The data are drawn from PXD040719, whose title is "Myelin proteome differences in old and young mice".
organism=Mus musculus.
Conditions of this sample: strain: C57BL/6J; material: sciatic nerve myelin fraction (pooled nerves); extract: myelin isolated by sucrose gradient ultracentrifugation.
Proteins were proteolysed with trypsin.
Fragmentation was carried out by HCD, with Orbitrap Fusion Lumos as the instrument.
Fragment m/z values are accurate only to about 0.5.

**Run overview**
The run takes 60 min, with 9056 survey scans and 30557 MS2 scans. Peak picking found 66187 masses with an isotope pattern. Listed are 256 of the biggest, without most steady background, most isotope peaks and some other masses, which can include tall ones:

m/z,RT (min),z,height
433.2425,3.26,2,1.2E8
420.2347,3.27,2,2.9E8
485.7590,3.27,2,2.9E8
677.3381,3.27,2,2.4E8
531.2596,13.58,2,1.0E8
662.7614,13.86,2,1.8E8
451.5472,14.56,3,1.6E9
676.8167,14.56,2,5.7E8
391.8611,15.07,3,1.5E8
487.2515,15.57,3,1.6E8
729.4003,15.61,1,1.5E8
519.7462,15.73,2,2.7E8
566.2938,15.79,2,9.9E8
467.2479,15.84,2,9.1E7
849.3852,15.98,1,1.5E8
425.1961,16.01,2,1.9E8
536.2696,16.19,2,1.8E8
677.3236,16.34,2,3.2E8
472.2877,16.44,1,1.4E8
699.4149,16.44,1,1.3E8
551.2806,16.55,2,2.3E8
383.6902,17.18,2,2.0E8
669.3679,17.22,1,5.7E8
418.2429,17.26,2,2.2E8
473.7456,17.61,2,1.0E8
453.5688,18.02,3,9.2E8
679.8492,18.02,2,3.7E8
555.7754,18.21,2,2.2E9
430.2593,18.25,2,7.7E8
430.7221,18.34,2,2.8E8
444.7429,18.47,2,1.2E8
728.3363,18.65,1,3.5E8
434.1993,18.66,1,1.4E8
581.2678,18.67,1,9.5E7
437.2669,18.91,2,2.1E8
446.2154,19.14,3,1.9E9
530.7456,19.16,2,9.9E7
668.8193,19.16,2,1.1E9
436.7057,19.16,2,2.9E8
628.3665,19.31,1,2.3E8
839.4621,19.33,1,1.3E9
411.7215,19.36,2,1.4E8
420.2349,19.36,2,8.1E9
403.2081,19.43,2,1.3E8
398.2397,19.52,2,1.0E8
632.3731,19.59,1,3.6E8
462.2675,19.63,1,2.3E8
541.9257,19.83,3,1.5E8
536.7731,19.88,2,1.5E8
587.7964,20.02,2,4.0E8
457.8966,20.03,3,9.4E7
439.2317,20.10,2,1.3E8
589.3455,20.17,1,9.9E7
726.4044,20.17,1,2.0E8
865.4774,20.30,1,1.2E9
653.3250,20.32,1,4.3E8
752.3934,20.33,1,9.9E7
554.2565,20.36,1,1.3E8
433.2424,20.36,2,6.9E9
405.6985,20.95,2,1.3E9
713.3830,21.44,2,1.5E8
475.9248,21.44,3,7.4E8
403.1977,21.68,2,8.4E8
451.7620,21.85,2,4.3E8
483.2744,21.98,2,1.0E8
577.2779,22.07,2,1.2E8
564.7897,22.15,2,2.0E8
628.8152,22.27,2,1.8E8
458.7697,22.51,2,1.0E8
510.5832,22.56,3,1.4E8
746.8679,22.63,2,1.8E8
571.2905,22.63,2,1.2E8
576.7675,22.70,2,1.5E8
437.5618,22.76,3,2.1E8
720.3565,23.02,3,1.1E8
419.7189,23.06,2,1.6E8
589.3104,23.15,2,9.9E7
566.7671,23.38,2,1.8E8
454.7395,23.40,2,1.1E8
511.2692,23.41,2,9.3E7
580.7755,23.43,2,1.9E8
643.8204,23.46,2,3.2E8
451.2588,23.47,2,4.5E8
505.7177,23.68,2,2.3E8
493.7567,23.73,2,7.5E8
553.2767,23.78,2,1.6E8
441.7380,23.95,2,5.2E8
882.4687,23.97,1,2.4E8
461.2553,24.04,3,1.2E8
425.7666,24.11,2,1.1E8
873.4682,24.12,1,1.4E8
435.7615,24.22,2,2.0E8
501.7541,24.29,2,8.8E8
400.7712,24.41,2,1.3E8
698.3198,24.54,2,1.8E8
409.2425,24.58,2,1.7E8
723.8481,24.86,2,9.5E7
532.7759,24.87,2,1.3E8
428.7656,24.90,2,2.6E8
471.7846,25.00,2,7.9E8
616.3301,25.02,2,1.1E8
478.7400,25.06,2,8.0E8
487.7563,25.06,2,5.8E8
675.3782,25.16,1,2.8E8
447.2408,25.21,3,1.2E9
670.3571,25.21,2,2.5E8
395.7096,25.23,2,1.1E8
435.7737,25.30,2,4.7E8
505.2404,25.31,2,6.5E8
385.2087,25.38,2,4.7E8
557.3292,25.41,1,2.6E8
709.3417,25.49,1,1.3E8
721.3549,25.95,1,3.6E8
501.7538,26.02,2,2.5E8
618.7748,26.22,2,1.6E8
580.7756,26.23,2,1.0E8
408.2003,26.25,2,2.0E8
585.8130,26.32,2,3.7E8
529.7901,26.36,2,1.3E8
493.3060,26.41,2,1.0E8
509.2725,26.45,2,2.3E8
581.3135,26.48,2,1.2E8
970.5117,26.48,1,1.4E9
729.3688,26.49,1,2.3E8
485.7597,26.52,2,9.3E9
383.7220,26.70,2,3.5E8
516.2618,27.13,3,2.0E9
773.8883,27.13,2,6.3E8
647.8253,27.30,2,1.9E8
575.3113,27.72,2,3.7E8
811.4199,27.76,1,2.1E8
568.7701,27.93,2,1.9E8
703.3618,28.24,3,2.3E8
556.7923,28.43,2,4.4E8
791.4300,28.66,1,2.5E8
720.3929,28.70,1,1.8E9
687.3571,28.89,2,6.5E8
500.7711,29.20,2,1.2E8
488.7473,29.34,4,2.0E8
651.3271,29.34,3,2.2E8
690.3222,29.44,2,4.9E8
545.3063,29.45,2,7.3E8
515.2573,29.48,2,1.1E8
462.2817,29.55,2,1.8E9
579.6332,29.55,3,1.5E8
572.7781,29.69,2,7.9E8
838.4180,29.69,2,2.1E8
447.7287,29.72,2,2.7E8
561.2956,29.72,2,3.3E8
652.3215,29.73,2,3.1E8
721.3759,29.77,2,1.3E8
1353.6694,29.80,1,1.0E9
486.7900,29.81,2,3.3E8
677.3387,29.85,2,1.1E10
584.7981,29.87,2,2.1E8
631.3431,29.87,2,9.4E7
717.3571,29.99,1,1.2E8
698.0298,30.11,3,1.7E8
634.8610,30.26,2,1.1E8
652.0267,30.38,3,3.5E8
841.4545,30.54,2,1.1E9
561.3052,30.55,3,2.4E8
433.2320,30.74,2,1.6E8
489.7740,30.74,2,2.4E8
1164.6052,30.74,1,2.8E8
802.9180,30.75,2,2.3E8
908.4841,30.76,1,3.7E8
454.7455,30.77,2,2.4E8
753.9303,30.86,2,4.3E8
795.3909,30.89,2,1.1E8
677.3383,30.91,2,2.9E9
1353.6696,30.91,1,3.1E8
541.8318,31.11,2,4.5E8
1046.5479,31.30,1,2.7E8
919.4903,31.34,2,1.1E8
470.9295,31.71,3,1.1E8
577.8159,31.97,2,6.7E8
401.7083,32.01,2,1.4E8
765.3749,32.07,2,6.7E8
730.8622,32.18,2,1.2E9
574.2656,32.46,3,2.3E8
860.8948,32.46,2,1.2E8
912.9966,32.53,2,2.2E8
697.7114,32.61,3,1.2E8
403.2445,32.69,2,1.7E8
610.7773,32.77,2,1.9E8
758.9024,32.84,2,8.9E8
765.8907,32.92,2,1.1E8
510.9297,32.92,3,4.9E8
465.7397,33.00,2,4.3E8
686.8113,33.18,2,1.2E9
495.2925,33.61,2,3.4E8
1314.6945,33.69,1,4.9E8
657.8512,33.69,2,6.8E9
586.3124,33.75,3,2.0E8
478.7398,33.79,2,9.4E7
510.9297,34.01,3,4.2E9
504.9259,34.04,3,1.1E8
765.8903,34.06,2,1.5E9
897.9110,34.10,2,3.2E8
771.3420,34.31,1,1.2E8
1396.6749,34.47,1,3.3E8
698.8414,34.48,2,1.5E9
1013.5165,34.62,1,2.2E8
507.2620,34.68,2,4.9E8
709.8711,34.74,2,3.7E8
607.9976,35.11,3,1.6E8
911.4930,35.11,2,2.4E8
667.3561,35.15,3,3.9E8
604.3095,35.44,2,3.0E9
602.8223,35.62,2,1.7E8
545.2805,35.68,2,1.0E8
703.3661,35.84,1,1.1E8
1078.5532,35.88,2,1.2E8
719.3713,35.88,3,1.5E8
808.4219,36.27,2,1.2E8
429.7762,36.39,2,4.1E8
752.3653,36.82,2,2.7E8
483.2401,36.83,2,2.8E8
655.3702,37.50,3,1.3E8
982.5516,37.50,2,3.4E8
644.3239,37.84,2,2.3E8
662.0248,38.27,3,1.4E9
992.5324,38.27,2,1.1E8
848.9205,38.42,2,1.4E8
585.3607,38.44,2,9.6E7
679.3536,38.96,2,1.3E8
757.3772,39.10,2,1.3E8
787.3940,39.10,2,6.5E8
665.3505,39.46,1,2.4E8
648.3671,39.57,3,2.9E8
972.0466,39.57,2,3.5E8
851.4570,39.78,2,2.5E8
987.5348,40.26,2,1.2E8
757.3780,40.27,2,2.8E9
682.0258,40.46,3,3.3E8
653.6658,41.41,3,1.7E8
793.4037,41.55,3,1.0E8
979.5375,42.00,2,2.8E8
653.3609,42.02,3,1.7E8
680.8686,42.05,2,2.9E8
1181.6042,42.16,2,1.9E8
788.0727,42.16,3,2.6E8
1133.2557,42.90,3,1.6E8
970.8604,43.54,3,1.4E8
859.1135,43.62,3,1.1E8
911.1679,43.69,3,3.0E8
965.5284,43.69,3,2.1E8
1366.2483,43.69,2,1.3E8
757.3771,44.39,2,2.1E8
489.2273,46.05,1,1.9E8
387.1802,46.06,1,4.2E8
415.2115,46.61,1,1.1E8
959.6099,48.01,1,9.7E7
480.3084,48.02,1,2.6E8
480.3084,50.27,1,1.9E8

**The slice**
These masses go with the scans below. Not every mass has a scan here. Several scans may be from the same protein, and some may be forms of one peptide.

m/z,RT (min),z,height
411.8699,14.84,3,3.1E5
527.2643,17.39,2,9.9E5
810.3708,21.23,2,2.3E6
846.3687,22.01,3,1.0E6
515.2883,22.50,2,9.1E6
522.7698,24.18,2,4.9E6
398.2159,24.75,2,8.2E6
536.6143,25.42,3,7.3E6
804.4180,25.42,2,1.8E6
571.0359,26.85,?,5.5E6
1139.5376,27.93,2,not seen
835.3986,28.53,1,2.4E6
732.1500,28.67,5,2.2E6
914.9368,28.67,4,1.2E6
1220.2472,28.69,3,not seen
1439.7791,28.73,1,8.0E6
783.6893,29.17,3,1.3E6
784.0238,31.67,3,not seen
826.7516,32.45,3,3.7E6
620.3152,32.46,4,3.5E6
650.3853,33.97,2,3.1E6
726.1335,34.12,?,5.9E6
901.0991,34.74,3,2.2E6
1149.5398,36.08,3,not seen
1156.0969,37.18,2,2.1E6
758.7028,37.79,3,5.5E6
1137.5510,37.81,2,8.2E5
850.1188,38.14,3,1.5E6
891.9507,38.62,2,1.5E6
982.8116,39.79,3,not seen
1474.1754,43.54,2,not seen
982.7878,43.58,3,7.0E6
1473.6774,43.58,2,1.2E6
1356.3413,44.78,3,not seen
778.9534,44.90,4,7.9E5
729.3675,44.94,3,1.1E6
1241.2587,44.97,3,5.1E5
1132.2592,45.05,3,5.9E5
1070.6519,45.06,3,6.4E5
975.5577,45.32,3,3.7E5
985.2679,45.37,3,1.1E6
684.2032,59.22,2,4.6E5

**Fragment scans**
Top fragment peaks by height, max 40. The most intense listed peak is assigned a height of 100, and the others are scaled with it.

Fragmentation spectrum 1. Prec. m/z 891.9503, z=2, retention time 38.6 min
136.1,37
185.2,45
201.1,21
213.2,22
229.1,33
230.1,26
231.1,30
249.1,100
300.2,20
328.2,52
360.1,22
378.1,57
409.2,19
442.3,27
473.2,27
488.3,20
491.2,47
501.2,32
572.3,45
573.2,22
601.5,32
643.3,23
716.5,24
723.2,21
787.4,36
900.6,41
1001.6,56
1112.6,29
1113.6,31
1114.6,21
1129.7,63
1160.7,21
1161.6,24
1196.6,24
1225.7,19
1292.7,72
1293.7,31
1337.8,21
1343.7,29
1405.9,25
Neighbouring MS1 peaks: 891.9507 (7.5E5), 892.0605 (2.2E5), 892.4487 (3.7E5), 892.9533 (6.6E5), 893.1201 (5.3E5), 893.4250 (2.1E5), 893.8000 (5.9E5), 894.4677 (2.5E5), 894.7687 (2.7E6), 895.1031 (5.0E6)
Ions assigned: 488.3 = y4, 601.5 = y5 +L, 716.5 = y6 +D, 787.4 = y7 +A, 900.6 = y8 +L, 1001.6 = y9 +T, 501.2 = y9^2+, 1129.7 = y10 +Q, 1292.7 = y11 +Y, 1405.9 = y12 +L, 249.1 = b2 +M(+15.99)T, 378.1 = b3 +E, 491.2 = b4 +L, 1112.6 = y10-NH3, 231.1 = b2-H2O, 360.1 = b3-H2O, 473.2 = b4-H2O, 136.1 = immonium Y, 1293.7 = y11 13C
Best match: M(+15.99)TELYQTLADLNNIK
Estimated probability: 0.99
Alternatives: none found

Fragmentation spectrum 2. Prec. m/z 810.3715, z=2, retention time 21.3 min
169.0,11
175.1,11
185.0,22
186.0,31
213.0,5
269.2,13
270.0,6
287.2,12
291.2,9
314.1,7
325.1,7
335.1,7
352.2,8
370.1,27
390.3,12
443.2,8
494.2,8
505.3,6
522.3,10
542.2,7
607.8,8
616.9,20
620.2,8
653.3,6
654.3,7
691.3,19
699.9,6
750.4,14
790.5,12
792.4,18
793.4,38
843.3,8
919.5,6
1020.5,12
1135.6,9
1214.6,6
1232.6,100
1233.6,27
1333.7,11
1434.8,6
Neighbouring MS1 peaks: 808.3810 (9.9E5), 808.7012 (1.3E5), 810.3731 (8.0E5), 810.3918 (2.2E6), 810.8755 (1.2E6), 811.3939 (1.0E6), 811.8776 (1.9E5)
Ions assigned: 291.2 = y3 +GSK, 390.3 = y4 +V, 505.3 = y5 +D, 620.2 = y6 +D, 691.3 = y7 +A, 790.5 = y8 +V, 919.5 = y9 +E, 1020.5 = y10 +T, 1135.6 = y11 +D, 1232.6 = y12 +P, 616.9 = y12^2+, 1333.7 = y13 +T, 1434.8 = y14 +T, 186.0 = b2 +GQ, 287.2 = b3 +T, 1214.6 = y12-H2O, 607.8 = y12-H2O^2+, 169.0 = b2-NH3, 269.2 = b3-H2O, 370.1 = b4-H2O, 1233.6 = y12 13C
Best match: GQTTPDTEVADDVGSK
Estimated probability: 0.99
Alternatives: none found

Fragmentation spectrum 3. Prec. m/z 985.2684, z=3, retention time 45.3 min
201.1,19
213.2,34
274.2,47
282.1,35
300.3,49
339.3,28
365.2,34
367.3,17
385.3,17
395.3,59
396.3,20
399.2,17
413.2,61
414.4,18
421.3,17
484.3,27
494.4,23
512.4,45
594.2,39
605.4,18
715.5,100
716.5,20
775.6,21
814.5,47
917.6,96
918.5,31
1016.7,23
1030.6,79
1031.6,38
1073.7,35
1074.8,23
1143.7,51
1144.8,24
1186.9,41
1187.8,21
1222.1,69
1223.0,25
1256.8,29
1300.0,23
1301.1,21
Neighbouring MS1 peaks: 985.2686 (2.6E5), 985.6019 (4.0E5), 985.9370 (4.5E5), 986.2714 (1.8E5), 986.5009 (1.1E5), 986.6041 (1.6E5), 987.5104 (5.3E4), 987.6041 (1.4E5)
Ions assigned: 274.2 = y2 +VR, 715.5 = y6, 814.5 = y7 +V, 917.6 = y8 +C, 1030.6 = y9 +L, 1143.7 = y10 +L, 1256.8 = y11 +L, 1222.1 = y24^2+, 213.2 = b2 +LV, 300.3 = b3 +S, 413.2 = b4 +L, 512.4 = b5 +V, 494.4 = b5-H2O, 385.3 = a4, 484.3 = a5, 414.4 = b4 13C, 716.5 = y6 13C, 918.5 = y8 13C, 1031.6 = y9 13C, 1144.8 = y10 13C
Best match: LVSLVPPLLLAAVGLAGLLLLCVPTQDVR
Estimated probability: 0.90
Alternatives: none found

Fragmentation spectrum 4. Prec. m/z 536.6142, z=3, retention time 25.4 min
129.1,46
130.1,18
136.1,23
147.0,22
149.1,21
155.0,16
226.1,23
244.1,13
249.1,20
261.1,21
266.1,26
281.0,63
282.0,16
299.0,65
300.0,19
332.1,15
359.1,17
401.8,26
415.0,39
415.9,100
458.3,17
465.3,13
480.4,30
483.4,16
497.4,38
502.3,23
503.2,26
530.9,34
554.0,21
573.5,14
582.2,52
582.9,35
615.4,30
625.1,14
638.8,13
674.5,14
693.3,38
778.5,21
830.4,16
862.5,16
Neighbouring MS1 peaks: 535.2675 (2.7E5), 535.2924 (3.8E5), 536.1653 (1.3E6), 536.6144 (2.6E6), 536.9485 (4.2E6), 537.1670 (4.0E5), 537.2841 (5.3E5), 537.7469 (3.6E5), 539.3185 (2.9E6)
Ions assigned: 147.0 = y1 +K, 261.1 = y2 +N, 332.1 = y3 +A, 502.3 = y5 +GL, 615.4 = y6 +L, 778.5 = y7 +Y, 458.3 = y8^2+ +H, 266.1 = b2 +HQ, 465.3 = b4 +AQ, 693.3 = b6 +ID, 830.4 = b7 +H, 415.9 = b7^2+, 497.4 = b8^2+ +Y, 554.0 = b9^2+ +L, 582.2 = b10^2+ +G, 638.8 = b11^2+ +L, 674.5 = b12^2+ +A, 129.1 = y1-H2O, 244.1 = y2-NH3, 249.1 = b2-NH3, 573.5 = b10-H2O^2+, 530.9 = prec-H2O^3+, 136.1 = immonium Y
Best match: HQAQIDHYLGLANK
Estimated probability: 0.99
Alternatives: none found

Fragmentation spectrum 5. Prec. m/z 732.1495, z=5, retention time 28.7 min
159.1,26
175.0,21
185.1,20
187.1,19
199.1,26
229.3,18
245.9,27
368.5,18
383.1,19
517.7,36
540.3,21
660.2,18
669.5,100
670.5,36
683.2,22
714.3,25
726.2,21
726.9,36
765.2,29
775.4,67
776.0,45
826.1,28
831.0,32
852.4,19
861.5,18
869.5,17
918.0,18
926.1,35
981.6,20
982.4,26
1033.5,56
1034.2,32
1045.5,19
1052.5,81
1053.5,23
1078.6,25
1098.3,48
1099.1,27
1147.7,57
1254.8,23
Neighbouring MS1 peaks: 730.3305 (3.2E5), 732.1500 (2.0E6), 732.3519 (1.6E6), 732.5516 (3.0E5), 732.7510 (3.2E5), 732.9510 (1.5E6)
Ions assigned: 175.0 = y1 +R, 669.5 = y11^2+, 726.9 = y12^2+ +D, 775.4 = y13^2+ +P, 826.1 = y14^2+ +T, 861.5 = y15^2+ +A, 926.1 = y16^2+ +E, 1033.5 = y19^2+ +GSA, 1098.3 = y20^2+ +E, 1147.7 = y21^2+ +V, 1254.8 = y23^2+ +TL, 869.5 = y24^3+ +P, 852.4 = b7, 981.6 = b8 +E, 1052.5 = b9 +A, 229.3 = y2-NH3, 1045.5 = b20-H2O^2+, 159.1 = immonium W, 1053.5 = b9 13C
Best match: WQHEEAAEAPTLVEGSAEATPDHRNEELLAEAR
Estimated probability: 0.99
Alternatives: none found

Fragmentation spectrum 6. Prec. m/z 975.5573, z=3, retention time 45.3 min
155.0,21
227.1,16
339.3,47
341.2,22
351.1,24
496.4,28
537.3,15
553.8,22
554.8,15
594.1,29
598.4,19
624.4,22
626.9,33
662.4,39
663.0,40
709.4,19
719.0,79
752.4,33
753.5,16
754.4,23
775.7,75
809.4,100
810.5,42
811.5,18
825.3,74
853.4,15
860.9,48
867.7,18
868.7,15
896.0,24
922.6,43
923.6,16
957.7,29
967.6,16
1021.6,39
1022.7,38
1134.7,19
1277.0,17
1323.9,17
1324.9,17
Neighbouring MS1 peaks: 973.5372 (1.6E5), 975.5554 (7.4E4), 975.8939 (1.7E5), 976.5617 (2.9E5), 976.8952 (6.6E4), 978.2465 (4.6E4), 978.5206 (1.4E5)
Ions assigned: 351.1 = y3 +GFK, 537.3 = y4 +W, 594.1 = y5 +G, 752.4 = y7 +GT, 809.4 = y8 +G, 922.6 = y9 +L, 1021.6 = y10 +V, 1134.7 = y11 +I, 957.7 = y20^2+, 155.0 = b2 +GP, 754.4 = b8, 867.7 = b9 +I, 598.4 = b13^2+, 626.9 = b14^2+ +G, 1323.9 = b15 +A, 662.4 = b15^2+, 719.0 = b16^2+ +I, 775.7 = b17^2+ +L, 825.3 = b18^2+ +V, 860.9 = b19^2+ +A, 896.0 = b20^2+ +A, 624.4 = b7-NH3, 753.5 = y7 13C, 810.5 = y8 13C, 923.6 = y9 13C, 1324.9 = b15 13C
Best match: GPSATNLIIGSIAGAILVAAIVLGGTGWGFK
Estimated probability: 0.90
Alternatives: none found

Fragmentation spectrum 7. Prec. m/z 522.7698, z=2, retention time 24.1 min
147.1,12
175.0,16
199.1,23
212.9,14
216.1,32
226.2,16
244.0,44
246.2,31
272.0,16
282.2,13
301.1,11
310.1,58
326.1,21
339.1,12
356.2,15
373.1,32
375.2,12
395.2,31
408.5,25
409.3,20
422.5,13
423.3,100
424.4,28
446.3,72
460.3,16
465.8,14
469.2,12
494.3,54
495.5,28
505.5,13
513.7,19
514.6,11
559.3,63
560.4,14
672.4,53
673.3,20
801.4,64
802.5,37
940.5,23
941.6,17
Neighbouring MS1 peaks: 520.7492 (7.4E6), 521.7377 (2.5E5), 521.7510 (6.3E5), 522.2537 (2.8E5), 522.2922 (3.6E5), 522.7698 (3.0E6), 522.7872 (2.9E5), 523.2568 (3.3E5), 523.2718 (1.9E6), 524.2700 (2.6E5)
Ions assigned: 175.0 = y1 +R, 246.2 = y2 +A, 375.2 = y3 +E, 446.3 = y4 +A, 559.3 = y5 +L, 672.4 = y6 +L, 801.4 = y7 +E, 465.8 = y8^2+ +E, 244.0 = b2 +NE, 373.1 = b3 +E, 226.2 = b2-H2O, 356.2 = b3-NH3, 469.2 = b4-NH3, 216.1 = a2, 513.7 = prec-H2O^2+, 560.4 = y5 13C, 673.3 = y6 13C, 802.5 = y7 13C
Best match: NEELLAEAR
Estimated probability: 0.99
Alternatives: none found

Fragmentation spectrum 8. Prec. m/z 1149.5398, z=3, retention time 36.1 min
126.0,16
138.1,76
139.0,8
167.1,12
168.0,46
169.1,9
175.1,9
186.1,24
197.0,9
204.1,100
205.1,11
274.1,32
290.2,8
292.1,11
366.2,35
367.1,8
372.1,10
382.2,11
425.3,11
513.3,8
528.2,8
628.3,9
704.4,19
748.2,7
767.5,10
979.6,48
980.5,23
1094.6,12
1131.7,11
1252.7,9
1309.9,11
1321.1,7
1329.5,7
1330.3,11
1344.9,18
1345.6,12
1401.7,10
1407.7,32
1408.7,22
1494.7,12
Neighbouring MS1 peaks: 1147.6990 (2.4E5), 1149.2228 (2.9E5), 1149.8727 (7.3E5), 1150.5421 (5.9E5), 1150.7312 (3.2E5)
Ions assigned: 175.1 = y1 +R, 425.3 = y3 +HL, 767.5 = y6 +NEV, 979.6 = y8 +PD, 1094.6 = y9 +D, 1407.7 = y12 +PSE, 704.4 = y12^2+, 1494.7 = y13 +S, 748.2 = y13^2+, 1344.9 = y25^2+, 1401.7 = y26^2+ +L, 382.2 = b5-H2O, 513.3 = b6-H2O, 628.3 = b7-H2O, 980.5 = y8 13C, 1408.7 = y12 13C
Best match: GTLGAMDLGGASTQITFETTSPSEDPDNEVHLR
Estimated probability: 0.90
Alternatives: none found

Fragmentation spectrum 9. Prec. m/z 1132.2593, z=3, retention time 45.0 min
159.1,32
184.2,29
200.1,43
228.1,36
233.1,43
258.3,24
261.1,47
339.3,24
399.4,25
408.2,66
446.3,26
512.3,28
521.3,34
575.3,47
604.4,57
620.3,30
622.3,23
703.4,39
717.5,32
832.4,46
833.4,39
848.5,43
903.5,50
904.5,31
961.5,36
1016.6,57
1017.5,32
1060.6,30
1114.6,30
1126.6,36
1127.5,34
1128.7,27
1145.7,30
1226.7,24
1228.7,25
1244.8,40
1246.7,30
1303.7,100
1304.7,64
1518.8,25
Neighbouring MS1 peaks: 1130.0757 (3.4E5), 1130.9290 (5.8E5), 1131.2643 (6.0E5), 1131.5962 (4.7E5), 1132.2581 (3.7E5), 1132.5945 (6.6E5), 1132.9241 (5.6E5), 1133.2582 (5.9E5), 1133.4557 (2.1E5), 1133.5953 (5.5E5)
Ions assigned: 446.3 = y4, 575.3 = y5 +E, 703.4 = y6 +Q, 832.4 = y7 +E, 903.5 = y8 +A, 1016.6 = y9 +I, 1145.7 = y10 +E, 1303.7 = y12 +GT, 1518.8 = y27^2+, 228.1 = b2 +NI, 620.3 = b5 +MNF, 848.5 = b7 +ID, 961.5 = b8 +I, 1060.6 = b9 +V, 1244.8 = b11 +AI, 258.3 = y2-NH3, 1228.7 = y11-H2O, 1114.6 = b10-NH3, 1226.7 = b11-H2O, 200.1 = a2, 1246.7 = y11 or b22^2+, 1126.6 = prec-H2O^3+, 904.5 = y8 13C, 1017.5 = y9 13C, 1304.7 = y12 13C
Best match: NIMNFIDIVAIIPYFITLGTEIAEQEGNQK
Estimated probability: 0.99
Alternatives: none found

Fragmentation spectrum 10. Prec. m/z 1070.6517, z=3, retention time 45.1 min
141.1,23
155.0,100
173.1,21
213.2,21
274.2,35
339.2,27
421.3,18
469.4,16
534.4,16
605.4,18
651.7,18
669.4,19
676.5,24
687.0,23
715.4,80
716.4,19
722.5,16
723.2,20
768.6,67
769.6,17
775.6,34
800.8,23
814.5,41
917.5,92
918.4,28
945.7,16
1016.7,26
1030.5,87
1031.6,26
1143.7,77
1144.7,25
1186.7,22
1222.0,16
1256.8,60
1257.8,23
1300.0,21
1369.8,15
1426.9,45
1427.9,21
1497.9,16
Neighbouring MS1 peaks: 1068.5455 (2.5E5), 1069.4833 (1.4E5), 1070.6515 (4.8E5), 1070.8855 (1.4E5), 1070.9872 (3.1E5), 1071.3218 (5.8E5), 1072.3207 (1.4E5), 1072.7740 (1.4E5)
Compared with scan 3, the neutral mass is about 256.15 Da heavier. The peaks in common include scan 3's y2, y6, y7, y8, y9, y10, y11 and y24^2+. Shifted by that mass: scan 3's b2 to 469.4 (b5 here), b4 to 669.4 (b7 here), b5 to 768.6 (b8 here).
Ions assigned: 274.2 = y2 +VR, 715.4 = y6, 814.5 = y7 +V, 917.5 = y8 +C, 1030.5 = y9 +L, 1143.7 = y10 +L, 1256.8 = y11 +L, 1369.8 = y12 +L, 1426.9 = y13 +G, 1497.9 = y14 +A, 1222.0 = y24^2+, 469.4 = b5, 669.4 = b7 +SL, 768.6 = b8 +V, 651.7 = b13^2+, 687.0 = b14^2+ +A, 722.5 = b15^2+ +A, 800.8 = b17^2+ +VG, 716.4 = y6 13C, 769.6 = b8 13C, 918.4 = y8 13C, 1031.6 = y9 13C, 1144.7 = y10 13C, 1257.8 = y11 13C, 1427.9 = y13 13C
Best match: AGKLVSLVPPLLLAAVGLAGLLLLCVPTQDVR
Estimated probability: 0.99
Alternatives: none found

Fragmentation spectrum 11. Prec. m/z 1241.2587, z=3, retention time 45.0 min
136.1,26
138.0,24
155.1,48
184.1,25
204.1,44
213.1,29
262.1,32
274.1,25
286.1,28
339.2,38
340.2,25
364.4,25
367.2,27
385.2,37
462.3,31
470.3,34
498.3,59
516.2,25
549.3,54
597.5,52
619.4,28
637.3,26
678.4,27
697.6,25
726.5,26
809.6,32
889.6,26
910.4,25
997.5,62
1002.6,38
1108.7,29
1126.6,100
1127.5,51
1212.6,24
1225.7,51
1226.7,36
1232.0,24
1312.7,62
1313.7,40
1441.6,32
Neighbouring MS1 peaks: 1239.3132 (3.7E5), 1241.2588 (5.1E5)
Ions assigned: 262.1 = y2 +DK, 462.3 = y4 +TV, 549.3 = y5 +S, 678.4 = y6 +E, 809.6 = y7 +M, 910.4 = y8 +T, 997.5 = y9 +S, 1126.6 = y10 +E, 1225.7 = y11 +V, 1312.7 = y12 +S, 1441.6 = y13 +E, 286.1 = b3 +GLD, 385.2 = b4 +V, 498.3 = b5 +L, 597.5 = b6 +V, 726.5 = b7 +E, 889.6 = b8 +Y, 1002.6 = b9 +L, 367.2 = b4-H2O, 470.3 = a5, 136.1 = immonium Y, 1127.5 = y10 13C, 1226.7 = y11 13C, 1313.7 = y12 13C
Best match: GLDVLVEYLSFAQYAVTFDFESVESTMESTVDK isolated at M+2
Estimated probability: 0.99
Alternatives: none found

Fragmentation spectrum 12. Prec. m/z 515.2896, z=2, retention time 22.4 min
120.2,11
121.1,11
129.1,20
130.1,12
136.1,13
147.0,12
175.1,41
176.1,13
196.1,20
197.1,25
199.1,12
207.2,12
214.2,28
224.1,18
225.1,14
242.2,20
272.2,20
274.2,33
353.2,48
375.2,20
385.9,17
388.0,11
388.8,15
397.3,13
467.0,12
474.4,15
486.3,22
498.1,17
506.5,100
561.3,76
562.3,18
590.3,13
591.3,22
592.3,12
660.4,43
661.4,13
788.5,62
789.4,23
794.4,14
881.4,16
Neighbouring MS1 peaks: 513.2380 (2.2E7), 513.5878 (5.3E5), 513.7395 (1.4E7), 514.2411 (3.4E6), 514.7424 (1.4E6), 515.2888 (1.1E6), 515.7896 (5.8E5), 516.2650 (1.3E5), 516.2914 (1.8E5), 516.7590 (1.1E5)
Ions assigned: 175.1 = y1 +R, 375.2 = y3 +AE, 474.4 = y4 +V, 561.3 = y5 +S, 660.4 = y6 +V, 788.5 = y7 +Q, 242.2 = b2 +QL, 224.1 = b2-H2O, 353.2 = b3-NH3, 214.2 = a2, 506.5 = prec-H2O^2+, 562.3 = y5 13C, 661.4 = y6 13C, 789.4 = y7 13C
Best match: QLQVSVAER
Estimated probability: 0.99
Alternatives: none found

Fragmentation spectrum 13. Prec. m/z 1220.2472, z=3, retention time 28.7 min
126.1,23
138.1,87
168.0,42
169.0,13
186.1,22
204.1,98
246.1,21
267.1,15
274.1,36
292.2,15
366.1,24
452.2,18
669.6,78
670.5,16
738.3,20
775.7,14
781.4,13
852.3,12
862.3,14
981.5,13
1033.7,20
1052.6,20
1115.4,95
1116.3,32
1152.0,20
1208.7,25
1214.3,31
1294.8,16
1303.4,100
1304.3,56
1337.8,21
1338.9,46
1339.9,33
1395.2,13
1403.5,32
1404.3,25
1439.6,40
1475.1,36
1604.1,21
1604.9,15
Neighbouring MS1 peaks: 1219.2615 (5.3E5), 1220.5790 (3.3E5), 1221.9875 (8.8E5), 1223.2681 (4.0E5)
Ions assigned: 246.1 = y2 +AR, 1337.8 = y11, 669.6 = y11^2+, 775.7 = y13^2+ +PD, 1303.4 = y24^2+, 1338.9 = y25^2+ +A, 1403.5 = y26^2+ +E, 452.2 = b3 +WQH, 781.4 = b6 +EEA, 852.3 = b7 +A, 981.5 = b8 +E, 1052.6 = b9 +A, 1033.7 = y19^2+ or b28^3+
Best match: WQHEEAAEAPTLVEGSAEATPDHRNEELLAEAR isolated at M+2
Estimated probability: 0.85
Alternatives: other (confidence 0.15)

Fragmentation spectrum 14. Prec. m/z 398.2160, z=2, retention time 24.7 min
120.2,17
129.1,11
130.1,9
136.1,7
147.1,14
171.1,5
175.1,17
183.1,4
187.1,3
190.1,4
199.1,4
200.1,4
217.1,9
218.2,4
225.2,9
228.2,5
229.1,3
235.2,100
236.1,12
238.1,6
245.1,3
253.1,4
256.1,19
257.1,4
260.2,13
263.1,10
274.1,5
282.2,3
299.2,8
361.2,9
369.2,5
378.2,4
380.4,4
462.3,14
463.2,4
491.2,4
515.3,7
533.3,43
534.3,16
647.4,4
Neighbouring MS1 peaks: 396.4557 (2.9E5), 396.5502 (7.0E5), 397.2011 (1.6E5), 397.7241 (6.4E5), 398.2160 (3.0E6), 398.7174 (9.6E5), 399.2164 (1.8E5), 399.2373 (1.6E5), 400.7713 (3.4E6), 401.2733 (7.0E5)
Ions assigned: 147.1 = y1 +K, 260.2 = y2 +L, 361.2 = y3 +T, 462.3 = y4 +T, 533.3 = y5 +A, 263.1 = b2 +DF, 129.1 = y1-H2O, 515.3 = y5-H2O, 245.1 = b2-H2O, 235.2 = a2, 120.2 = immonium F, 463.2 = y4 13C, 534.3 = y5 13C
Best match: DFATTLK
Estimated probability: 0.99
Alternatives: none found

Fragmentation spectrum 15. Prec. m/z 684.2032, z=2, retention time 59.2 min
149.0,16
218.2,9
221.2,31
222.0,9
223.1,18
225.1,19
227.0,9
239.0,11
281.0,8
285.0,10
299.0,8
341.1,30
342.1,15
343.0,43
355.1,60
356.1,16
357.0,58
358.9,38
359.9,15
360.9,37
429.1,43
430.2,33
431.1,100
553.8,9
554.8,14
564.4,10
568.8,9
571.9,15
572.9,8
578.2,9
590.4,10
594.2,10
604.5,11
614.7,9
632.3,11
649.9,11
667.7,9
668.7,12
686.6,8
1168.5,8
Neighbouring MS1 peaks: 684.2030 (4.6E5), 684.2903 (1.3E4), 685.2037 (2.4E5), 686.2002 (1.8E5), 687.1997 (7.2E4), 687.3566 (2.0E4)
Ions assigned: no assignments
Best match: none found

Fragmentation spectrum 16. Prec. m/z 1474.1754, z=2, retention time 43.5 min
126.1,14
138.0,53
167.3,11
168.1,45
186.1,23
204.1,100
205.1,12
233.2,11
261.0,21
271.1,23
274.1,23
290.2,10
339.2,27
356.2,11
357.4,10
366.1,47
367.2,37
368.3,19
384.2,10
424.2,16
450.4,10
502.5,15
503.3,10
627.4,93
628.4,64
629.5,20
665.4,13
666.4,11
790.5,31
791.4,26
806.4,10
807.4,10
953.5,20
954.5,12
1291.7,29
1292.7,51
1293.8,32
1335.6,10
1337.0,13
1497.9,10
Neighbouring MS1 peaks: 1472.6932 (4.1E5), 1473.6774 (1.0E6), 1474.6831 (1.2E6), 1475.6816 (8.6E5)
Ions assigned: 204.1 = y2 +GK, 627.4 = y5 +PYY, 790.5 = y6 +Y, 953.5 = y7 +Y, 1291.7 = y10 +PLQ, 271.1 = b3 +VGN, 384.2 = b4 +I, 186.1 = y2-H2O, 366.1 = b4-H2O, 806.4 = b7-NH3, 356.2 = a4, 954.5 = y7 13C
Best match: VGNIEYFGMGGYYGFPLQYYPYYGK isolated at M+1
Estimated probability: 0.75
Alternatives: VGNIEYFGMGGYYGFPLQ(+0.98)YYPYYGK (confidence 0.10); other (confidence 0.15)
The 1 Da shift has two readings: isotope or deamidation.

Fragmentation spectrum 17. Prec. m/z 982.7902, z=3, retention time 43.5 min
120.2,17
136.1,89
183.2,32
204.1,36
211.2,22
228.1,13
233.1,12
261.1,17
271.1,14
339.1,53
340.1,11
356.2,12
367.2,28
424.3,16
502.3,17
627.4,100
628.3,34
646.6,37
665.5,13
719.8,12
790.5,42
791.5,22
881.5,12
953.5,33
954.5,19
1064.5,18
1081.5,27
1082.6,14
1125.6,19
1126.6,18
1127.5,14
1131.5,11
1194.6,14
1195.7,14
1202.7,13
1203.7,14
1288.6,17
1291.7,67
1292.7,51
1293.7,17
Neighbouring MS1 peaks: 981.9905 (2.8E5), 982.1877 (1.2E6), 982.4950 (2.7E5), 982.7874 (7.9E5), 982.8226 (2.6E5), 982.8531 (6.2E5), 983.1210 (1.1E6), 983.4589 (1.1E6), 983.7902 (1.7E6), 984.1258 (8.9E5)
Ions assigned: 204.1 = y2 +GK, 367.2 = y3 +Y, 627.4 = y5 +PY, 790.5 = y6 +Y, 953.5 = y7 +Y, 1081.5 = y8 +Q, 1194.6 = y9 +L, 1291.7 = y10 +P, 646.6 = y10^2+, 271.1 = b3 +VGN, 1125.6 = b11, 1288.6 = b12 +Y, 1064.5 = y8-NH3, 120.2 = immonium F, 136.1 = immonium Y, 628.3 = y5 13C, 791.5 = y6 13C, 954.5 = y7 13C, 1082.6 = y8 13C, 1292.7 = y10 13C
Best match: VGNIEYFGMGGYYGFPLQYYPYYGK
Estimated probability: 0.99
Alternatives: none found

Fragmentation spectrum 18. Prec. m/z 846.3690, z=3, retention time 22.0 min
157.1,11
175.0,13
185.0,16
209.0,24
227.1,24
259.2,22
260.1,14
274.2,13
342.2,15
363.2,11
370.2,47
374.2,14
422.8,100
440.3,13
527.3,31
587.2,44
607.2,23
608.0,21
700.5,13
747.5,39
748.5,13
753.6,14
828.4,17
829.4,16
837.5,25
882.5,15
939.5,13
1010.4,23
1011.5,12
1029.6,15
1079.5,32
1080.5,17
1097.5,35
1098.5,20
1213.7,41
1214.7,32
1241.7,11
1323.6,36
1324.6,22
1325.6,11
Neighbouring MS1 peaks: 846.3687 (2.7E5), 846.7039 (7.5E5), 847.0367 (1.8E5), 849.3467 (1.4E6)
Ions assigned: no assignments
Best match: no confident match

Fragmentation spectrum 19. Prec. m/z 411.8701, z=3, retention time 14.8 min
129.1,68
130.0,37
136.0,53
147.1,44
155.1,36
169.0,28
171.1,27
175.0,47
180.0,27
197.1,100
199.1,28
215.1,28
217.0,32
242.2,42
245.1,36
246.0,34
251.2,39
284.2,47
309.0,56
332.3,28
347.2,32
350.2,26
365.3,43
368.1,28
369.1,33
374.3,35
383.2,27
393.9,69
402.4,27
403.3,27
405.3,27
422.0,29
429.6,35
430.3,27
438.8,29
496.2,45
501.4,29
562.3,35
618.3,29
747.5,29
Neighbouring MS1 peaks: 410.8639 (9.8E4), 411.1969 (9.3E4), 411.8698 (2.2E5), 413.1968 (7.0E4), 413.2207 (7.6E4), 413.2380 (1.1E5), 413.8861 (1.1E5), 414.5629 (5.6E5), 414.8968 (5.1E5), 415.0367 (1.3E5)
Ions assigned: 147.1 = y1 +K, 402.4 = y3 +VR, 618.3 = y5 +ES, 747.5 = y6 +E, 374.3 = y6^2+, 438.8 = y7^2+ +E, 496.2 = y8^2+ +D, 369.1 = y9^3+ +L, 309.0 = b5^2+, 129.1 = y1-H2O, 215.1 = a2
Best match: ELDEEESVRK
Estimated probability: 0.99
Alternatives: none found

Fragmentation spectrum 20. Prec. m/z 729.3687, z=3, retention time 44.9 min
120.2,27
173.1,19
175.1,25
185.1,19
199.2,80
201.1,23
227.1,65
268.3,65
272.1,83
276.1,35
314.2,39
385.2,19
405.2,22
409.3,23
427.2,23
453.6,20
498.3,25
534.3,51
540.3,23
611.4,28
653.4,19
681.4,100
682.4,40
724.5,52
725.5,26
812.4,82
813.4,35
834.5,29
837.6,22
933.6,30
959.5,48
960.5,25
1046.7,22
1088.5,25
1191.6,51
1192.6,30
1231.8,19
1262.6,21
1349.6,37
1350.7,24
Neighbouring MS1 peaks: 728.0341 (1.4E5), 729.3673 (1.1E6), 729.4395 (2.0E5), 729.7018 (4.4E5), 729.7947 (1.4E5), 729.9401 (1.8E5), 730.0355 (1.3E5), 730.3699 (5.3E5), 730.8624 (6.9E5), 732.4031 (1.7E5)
Ions assigned: 175.1 = y1 +R, 276.1 = y2 +T, 405.2 = y3 +E, 534.3 = y4 +E, 681.4 = y5 +F, 812.4 = y6 +M, 959.5 = y7 +F, 1088.5 = y8 +E, 1191.6 = y9 +C, 1262.6 = y10 +A, 1349.6 = y11 +S, 227.1 = b2 +LL, 540.3 = b5 +IAE, 653.4 = b6 +L, 724.5 = b7 +A, 837.6 = b8 +I, 498.3 = b10^2+ +SA, 199.2 = a2, 120.2 = immonium F, 682.4 = y5 13C, 725.5 = b7 13C, 813.4 = y6 13C, 960.5 = y7 13C, 1192.6 = y9 13C, 1350.7 = y11 13C
Best match: LLIAELAISACEFMFEETR
Estimated probability: 0.99
Alternatives: none found

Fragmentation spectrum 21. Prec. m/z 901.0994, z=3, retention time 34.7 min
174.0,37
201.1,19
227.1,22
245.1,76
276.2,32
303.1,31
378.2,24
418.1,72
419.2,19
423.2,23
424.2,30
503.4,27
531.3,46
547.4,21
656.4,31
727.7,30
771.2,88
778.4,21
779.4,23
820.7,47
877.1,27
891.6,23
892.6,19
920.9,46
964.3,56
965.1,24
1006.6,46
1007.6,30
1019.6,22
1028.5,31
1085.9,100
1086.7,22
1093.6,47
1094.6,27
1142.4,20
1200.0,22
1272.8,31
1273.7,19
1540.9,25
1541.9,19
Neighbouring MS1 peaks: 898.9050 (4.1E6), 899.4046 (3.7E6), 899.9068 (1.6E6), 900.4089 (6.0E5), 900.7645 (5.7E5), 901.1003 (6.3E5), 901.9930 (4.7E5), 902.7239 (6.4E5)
Ions assigned: 656.4 = y6, 1006.6 = y9 +PPR, 1093.6 = y10 +S, 727.7 = y14^2+, 1540.9 = y15 +S, 771.2 = y15^2+, 820.7 = y16^2+ +V, 877.1 = y17^2+ +L, 920.9 = y18^2+ +S, 964.3 = y19^2+ +S, 1028.5 = y20^2+ +Q, 1085.9 = y21^2+ +D, 1142.4 = y22^2+ +I, 1200.0 = y23^2+ +D, 891.6 = y8-H2O, 276.2 = a2 or y2-H2O, 547.4 = y10^2+ or y16^3+, 1007.6 = y9 13C, 1094.6 = y10 13C, 1541.9 = y15 13C
Best match: (+43.01)-MEDIDQSSLVSSSADSPPRPPPAFK
Estimated probability: 0.45
Alternatives: other (confidence 0.55)

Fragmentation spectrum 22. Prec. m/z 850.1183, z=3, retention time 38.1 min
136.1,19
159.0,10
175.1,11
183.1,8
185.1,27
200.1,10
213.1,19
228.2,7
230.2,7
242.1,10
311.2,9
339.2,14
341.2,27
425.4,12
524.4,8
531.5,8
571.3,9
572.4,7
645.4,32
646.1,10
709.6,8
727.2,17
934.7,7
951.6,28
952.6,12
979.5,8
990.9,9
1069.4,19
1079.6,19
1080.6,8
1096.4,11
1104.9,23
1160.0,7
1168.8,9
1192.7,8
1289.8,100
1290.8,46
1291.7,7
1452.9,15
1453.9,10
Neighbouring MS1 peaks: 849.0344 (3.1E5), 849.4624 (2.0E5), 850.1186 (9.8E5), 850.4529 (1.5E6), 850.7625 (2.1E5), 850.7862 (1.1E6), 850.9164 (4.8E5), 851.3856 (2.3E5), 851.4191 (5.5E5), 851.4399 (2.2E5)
Ions assigned: 175.1 = y1 +R, 425.4 = y3 +HL, 524.4 = y4 +V, 709.6 = y6 +GQ, 951.6 = y9 +GGQ, 1079.6 = y10 +Q, 1192.7 = y11 +L, 1289.8 = y12 +P, 645.4 = y12^2+, 1452.9 = y13 +Y, 727.2 = y13^2+, 990.9 = y17^2+, 1069.4 = y19^2+ +GV, 1104.9 = y20^2+ +A, 1168.8 = y21^2+ +Q, 213.1 = b2 +VL, 341.2 = b3 +Q, 136.1 = immonium Y, 159.0 = immonium W, 952.6 = y9 13C, 1080.6 = y10 13C, 1290.8 = y12 13C, 1453.9 = y13 13C
Best match: VLQAGVLDNWYPLQGGQGQVHLR
Estimated probability: 0.99
Alternatives: none found

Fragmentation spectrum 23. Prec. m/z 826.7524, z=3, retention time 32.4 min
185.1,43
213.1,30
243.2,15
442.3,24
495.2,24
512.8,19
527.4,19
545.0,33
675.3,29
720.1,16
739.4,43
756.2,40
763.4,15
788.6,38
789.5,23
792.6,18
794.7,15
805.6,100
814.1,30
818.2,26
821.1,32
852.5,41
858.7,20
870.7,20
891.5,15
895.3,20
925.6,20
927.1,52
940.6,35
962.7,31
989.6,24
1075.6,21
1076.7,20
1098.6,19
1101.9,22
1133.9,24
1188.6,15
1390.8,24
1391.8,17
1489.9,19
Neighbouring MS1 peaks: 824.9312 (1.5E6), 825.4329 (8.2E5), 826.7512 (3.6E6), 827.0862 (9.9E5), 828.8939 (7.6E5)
Ions assigned: 739.4 = y6, 852.5 = y7 +L, 989.6 = y8 +H, 495.2 = y8^2+, 545.0 = y9^2+ +V, 794.7 = y14^2+, 858.7 = y15^2+ +Q, 927.1 = y16^2+ +H, 962.7 = y17^2+ +A, 1133.9 = y20^2+ +NDL, 756.2 = y20^3+, 213.1 = b2 +LV, 442.3 = b4 +ND, 763.4 = b7 +LAH, 891.5 = b8 +Q, 1075.6 = b10 +LA, 1188.6 = b11 +I, 1390.8 = b13 +SD, 1489.9 = b14 +V, 814.1 = b15^2+ +H, 870.7 = b16^2+ +L, 185.1 = a2, 527.4 = a5, 821.1 = prec-H2O^3+, 1391.8 = b13 13C
Best match: LVNDLAHQLAISDVHLSM(+15.99)ENSR
Estimated probability: 0.99
Alternatives: none found

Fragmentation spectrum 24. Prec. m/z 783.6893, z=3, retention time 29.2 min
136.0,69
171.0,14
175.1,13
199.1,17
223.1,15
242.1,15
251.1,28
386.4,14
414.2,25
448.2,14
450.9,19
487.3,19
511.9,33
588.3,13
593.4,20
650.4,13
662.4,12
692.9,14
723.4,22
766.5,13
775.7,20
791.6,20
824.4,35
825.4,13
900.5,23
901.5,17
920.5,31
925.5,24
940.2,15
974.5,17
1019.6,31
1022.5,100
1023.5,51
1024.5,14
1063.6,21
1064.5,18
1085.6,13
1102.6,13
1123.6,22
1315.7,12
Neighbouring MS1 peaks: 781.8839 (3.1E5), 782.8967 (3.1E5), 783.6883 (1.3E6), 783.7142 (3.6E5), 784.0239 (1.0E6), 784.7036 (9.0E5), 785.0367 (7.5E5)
Ions assigned: 175.1 = y1 +R, 723.4 = y6, 824.4 = y7 +T, 925.5 = y8 +T, 511.9 = y9^2+ +P, 1123.6 = y10 +T, 251.1 = b2 +LH, 414.2 = b3 +Y, 386.4 = b6^2+ +PIM(+15.99), 900.5 = b7 +E, 450.9 = b7^2+, 1063.6 = b8 +Y, 1022.5 = y9 or b17^2+, 136.0 = immonium Y, 825.4 = y7 13C, 901.5 = b7 13C
Best match: LHYPIM(+15.99)EYYTPTTSSENMR
Estimated probability: 0.99
Alternatives: none found

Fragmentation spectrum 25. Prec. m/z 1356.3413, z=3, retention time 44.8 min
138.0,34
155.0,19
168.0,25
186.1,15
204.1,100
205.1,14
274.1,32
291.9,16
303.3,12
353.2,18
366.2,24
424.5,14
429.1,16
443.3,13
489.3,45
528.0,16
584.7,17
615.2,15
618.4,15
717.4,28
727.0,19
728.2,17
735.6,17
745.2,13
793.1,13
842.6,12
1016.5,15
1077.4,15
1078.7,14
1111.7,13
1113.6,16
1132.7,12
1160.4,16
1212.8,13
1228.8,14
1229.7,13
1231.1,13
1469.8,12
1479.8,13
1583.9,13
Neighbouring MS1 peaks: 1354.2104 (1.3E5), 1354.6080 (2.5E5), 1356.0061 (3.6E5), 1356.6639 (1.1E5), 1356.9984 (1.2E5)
Ions assigned: 204.1 = y2 +GK, 303.3 = y3 +V, 735.6 = y6 +FVW, 1479.8 = y12, 618.4 = b5, 717.4 = b6 +V, 1113.6 = b10, 186.1 = y2-H2O, 489.3 = y4 or b4
Best match: FVIEEVPGELMQEDLATDDVMLLDTWDQVFVWVGK
Estimated probability: 0.90
Alternatives: none found

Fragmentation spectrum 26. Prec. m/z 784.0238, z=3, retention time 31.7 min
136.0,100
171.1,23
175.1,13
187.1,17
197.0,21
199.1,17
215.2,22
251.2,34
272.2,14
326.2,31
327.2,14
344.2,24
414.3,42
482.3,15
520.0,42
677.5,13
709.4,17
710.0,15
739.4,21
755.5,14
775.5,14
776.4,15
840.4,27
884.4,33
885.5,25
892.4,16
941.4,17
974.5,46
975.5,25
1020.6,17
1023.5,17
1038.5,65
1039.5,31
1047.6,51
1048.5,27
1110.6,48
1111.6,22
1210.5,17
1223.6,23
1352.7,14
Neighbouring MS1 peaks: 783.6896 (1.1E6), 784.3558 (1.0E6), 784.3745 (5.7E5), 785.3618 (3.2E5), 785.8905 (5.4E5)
Ions assigned: 175.1 = y1 +R, 739.4 = y6, 840.4 = y7 +T, 941.4 = y8 +T, 1038.5 = y9 +P, 520.0 = y9^2+, 251.2 = b2 +LH, 414.3 = b3 +Y, 884.4 = b7, 1047.6 = b8 +Y, 1210.5 = b9 +Y, 755.5 = b6 or b12^2+, 136.0 = immonium Y, 1039.5 = y9 13C, 1048.5 = b8 13C
Best match: LHYPIMEYYTPTTSSENM(+15.99)R isolated at M+1
Estimated probability: 0.99
Alternatives: none found

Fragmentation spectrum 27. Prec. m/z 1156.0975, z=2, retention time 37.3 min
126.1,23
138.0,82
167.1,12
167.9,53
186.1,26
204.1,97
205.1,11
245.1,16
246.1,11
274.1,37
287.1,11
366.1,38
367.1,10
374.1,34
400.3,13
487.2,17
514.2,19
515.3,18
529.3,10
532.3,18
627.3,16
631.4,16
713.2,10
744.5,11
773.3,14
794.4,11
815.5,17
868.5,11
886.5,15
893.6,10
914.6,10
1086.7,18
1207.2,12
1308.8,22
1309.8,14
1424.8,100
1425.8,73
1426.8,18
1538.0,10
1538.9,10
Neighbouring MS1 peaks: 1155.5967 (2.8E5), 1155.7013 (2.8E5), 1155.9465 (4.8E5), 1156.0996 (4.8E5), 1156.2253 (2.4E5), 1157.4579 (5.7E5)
Ions assigned: 532.3 = y4, 631.4 = y5 +V, 744.5 = y6 +L, 815.5 = y7 +A, 914.6 = y8 +V, 1086.7 = y10 +GD, 1424.8 = y13 +PLQ, 713.2 = y13^2+, 1538.0 = y14 +L, 245.1 = b2 +DE, 374.1 = b3 +E, 487.2 = b4 +L, 773.3 = b7 +SAQ, 886.5 = b8 +L, 514.2 = y4-H2O, 627.3 = b6-H2O, 868.5 = b8-H2O, 1425.8 = y13 13C, 1538.9 = y14 13C
Best match: DEELSAQLPLQGDVALVQQEK isolated at M+1
Estimated probability: 0.99
Alternatives: none found

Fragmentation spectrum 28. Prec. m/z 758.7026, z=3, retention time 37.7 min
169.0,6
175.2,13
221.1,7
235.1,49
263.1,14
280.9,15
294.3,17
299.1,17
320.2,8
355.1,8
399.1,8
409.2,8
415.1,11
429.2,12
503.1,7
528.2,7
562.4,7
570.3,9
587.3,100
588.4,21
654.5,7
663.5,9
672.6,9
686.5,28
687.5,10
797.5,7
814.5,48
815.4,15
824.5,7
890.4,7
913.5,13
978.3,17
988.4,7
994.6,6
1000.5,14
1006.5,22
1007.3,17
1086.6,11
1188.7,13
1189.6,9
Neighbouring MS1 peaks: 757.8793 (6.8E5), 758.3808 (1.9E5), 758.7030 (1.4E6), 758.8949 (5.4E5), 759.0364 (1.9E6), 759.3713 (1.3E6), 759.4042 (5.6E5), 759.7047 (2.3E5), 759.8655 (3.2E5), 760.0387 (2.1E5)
Ions assigned: 175.2 = y1 +R, 587.3 = y4 +PWE, 294.3 = y4^2+, 686.5 = y5 +V, 814.5 = y6 +Q, 913.5 = y7 +V, 1000.5 = y8 +S, 1188.7 = y10 +ST, 978.3 = y17^2+, 1006.5 = y18^2+ +G, 263.1 = b2 +DF, 320.2 = b3 +G, 1086.6 = b10, 570.3 = y4-NH3, 797.5 = y6-NH3, 399.1 = b4-H2O, 672.6 = b13-H2O^2+, 235.1 = a2, 588.4 = y4 13C, 687.5 = y5 13C, 815.4 = y6 13C, 1189.6 = y10 13C
Best match: DFGPGSQHFLSTSVQVPWER
Estimated probability: 0.90
Alternatives: none found

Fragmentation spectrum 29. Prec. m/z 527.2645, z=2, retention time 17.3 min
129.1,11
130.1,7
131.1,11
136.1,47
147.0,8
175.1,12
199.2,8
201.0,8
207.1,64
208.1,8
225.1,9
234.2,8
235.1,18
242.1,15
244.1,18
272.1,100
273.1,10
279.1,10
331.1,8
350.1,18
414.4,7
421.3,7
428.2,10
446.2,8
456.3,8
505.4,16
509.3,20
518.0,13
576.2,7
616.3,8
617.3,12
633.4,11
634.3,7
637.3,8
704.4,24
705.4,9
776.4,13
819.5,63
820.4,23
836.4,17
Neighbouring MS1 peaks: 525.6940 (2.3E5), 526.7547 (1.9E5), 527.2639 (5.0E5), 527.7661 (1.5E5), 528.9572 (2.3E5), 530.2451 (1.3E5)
Ions assigned: 147.0 = y1 +K, 234.2 = y2 +S, 505.4 = y5 +GTL, 633.4 = y6 +Q, 704.4 = y7 +A, 819.5 = y8 +D, 235.1 = b2 +AY, 350.1 = b3 +D, 421.3 = b4 +A, 820.4 = b8, 129.1 = y1-H2O, 616.3 = y6-NH3, 207.1 = a2, 136.1 = immonium Y, 705.4 = y7 13C
Best match: AYDAQGTLSK
Estimated probability: 0.99
Alternatives: none found

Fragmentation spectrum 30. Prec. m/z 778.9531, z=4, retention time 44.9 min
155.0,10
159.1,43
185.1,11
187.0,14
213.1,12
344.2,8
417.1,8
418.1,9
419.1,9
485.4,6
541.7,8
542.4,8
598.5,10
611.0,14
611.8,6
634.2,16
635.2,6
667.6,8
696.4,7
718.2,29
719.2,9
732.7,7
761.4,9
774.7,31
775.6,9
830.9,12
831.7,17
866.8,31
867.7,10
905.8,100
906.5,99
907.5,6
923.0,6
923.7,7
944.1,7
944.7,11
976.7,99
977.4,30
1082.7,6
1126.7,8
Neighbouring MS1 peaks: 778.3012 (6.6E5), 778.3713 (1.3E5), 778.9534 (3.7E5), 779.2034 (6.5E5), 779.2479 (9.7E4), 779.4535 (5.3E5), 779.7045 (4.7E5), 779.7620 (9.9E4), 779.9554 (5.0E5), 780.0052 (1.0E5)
Ions assigned: 611.0 = y11^2+, 667.6 = y12^2+ +L, 866.8 = y16^2+, 923.0 = y17^2+ +L, 905.8 = y25^3+, 944.1 = y26^3+ +D, 976.7 = y27^3+ +P, 187.0 = b2 +SV, 159.1 = a2, 718.2 = y13^2+ or b14-H2O^2+, 830.9 = y15^2+ or b16-H2O^2+
Best match: SVPDPSTRALMLLALLTLFALLSRLTGSR
Estimated probability: 0.90
Alternatives: none found

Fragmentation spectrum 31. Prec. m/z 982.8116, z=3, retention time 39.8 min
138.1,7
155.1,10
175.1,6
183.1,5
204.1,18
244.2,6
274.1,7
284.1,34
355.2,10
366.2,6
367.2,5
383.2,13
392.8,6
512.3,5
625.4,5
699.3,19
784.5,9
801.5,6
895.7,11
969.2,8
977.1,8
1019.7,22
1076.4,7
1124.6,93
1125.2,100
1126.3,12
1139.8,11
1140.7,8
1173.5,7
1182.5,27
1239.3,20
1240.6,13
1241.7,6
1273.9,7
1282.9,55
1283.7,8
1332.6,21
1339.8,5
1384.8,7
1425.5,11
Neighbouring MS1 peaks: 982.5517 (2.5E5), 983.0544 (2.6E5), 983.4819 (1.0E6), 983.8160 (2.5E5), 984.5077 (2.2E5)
Ions assigned: 175.1 = y1 +R, 784.5 = y6, 392.8 = y6^2+, 895.7 = y15^2+, 969.2 = y16^2+ +F, 1019.7 = y17^2+ +T, 1076.4 = y18^2+ +I, 1124.6 = y19^2+ +P, 1182.5 = y20^2+ +D, 1239.3 = y21^2+ +N, 1282.9 = y22^2+ +S, 1332.6 = y23^2+ +V, 1425.5 = y25^2+ +GE, 155.1 = b2 +PG, 284.1 = b3 +E, 383.2 = b4 +V, 699.3 = b7 +SND, 1273.9 = y22-H2O^2+, 366.2 = b4-NH3, 355.2 = a4, 977.1 = prec-H2O^3+
Best match: PGEVSNDPITFNTNLMGYPDRPGWLR
Estimated probability: 0.99
Alternatives: none found

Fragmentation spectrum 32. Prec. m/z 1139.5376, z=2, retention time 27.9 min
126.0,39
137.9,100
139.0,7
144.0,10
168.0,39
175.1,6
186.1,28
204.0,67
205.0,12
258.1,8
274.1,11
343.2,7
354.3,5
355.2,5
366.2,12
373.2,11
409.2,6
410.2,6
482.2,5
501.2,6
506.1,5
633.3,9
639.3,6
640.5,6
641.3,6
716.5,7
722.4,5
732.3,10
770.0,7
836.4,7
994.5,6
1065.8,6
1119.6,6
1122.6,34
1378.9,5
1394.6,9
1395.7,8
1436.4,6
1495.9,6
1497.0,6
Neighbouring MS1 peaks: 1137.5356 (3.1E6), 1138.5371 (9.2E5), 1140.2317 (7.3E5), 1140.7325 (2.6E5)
Ions assigned: no assignments
Best match: unassigned

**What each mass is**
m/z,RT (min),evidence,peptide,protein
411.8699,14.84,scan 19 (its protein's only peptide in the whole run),ELDEEESVRK,Kifbp (rests on one peptide)
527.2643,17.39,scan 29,AYDAQGTLSK,Mbp (or a close relative)
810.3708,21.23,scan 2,GQTTPDTEVADDVGSK,Drp2
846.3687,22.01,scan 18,unknown,-
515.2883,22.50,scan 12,QLQVSVAER,Drp2
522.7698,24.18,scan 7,NEELLAEAR,Drp2
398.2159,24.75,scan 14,DFATTLK,Drp2
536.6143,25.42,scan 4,HQAQIDHYLGLANK,Rtn4
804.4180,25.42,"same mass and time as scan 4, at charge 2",HQAQIDHYLGLANK,Rtn4
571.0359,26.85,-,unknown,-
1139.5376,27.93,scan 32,unknown,-
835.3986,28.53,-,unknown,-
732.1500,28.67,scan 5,WQHEEAAEAPTLVEGSAEATPDHRNEELLAEAR,Drp2
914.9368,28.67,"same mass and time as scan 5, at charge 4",WQHEEAAEAPTLVEGSAEATPDHRNEELLAEAR,Drp2
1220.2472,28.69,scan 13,WQHEEAAEAPTLVEGSAEATPDHRNEELLAEAR isolated at M+2,Drp2
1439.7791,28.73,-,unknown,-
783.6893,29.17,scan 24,LHYPIM(+15.99)EYYTPTTSSENMR,Drp2
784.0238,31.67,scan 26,LHYPIMEYYTPTTSSENM(+15.99)R isolated at M+1,Drp2
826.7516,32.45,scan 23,LVNDLAHQLAISDVHLSM(+15.99)ENSR,Drp2
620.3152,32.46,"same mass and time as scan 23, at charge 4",LVNDLAHQLAISDVHLSM(+15.99)ENSR,Drp2
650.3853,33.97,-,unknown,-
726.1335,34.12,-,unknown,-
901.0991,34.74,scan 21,(+43.01)-MEDIDQSSLVSSSADSPPRPPPAFK (only a guess),"Rtn4, if the peptide is right"
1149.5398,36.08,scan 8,GTLGAMDLGGASTQITFETTSPSEDPDNEVHLR,Entpd2
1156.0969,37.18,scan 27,DEELSAQLPLQGDVALVQQEK isolated at M+1,Drp2
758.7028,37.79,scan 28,DFGPGSQHFLSTSVQVPWER,Drp2
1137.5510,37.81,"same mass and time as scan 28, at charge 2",DFGPGSQHFLSTSVQVPWER,Drp2
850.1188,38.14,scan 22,VLQAGVLDNWYPLQGGQGQVHLR,Esyt1
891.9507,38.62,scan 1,M(+15.99)TELYQTLADLNNIK,Drp2
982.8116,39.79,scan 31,PGEVSNDPITFNTNLMGYPDRPGWLR,Sgce
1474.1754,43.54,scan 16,VGNIEYFGMGGYYGFPLQYYPYYGK isolated at M+1 (uncertain),Atp1b1
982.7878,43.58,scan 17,VGNIEYFGMGGYYGFPLQYYPYYGK,Atp1b1
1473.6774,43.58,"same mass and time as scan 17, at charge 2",VGNIEYFGMGGYYGFPLQYYPYYGK,Atp1b1
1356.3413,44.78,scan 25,FVIEEVPGELMQEDLATDDVMLLDTWDQVFVWVGK,Gsn
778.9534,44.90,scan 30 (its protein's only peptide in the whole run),SVPDPSTRALMLLALLTLFALLSRLTGSR,Tmem109 (rests on one peptide)
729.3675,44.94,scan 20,LLIAELAISACEFMFEETR,Acadl
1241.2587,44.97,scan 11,GLDVLVEYLSFAQYAVTFDFESVESTMESTVDK isolated at M+2,Fmnl2
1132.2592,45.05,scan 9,NIMNFIDIVAIIPYFITLGTEIAEQEGNQK,Kcna1
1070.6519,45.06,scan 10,AGKLVSLVPPLLLAAVGLAGLLLLCVPTQDVR,Entpd2
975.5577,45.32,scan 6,GPSATNLIIGSIAGAILVAAIVLGGTGWGFK,Adam23
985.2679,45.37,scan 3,LVSLVPPLLLAAVGLAGLLLLCVPTQDVR,Entpd2
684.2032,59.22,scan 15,unknown,-

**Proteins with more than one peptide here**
- Scans 1, 2, 5, 7, 12, 13, 14, 23, 24, 26, 27 and 28: 10 peptides of Dystrophin-related protein 2 (Drp2, Q05AA6). These scans cover residues 122-142, 291-312, 323-331, 341-360, 385-399, 649-674, 808-840 and 907-922 of its 957 residues.
- Scans 3, 8 and 10: 3 peptides of Ectonucleoside triphosphate diphosphohydrolase 2 (Entpd2, O55026). These scans cover residues 2-33 and 195-227 of its 495 residues.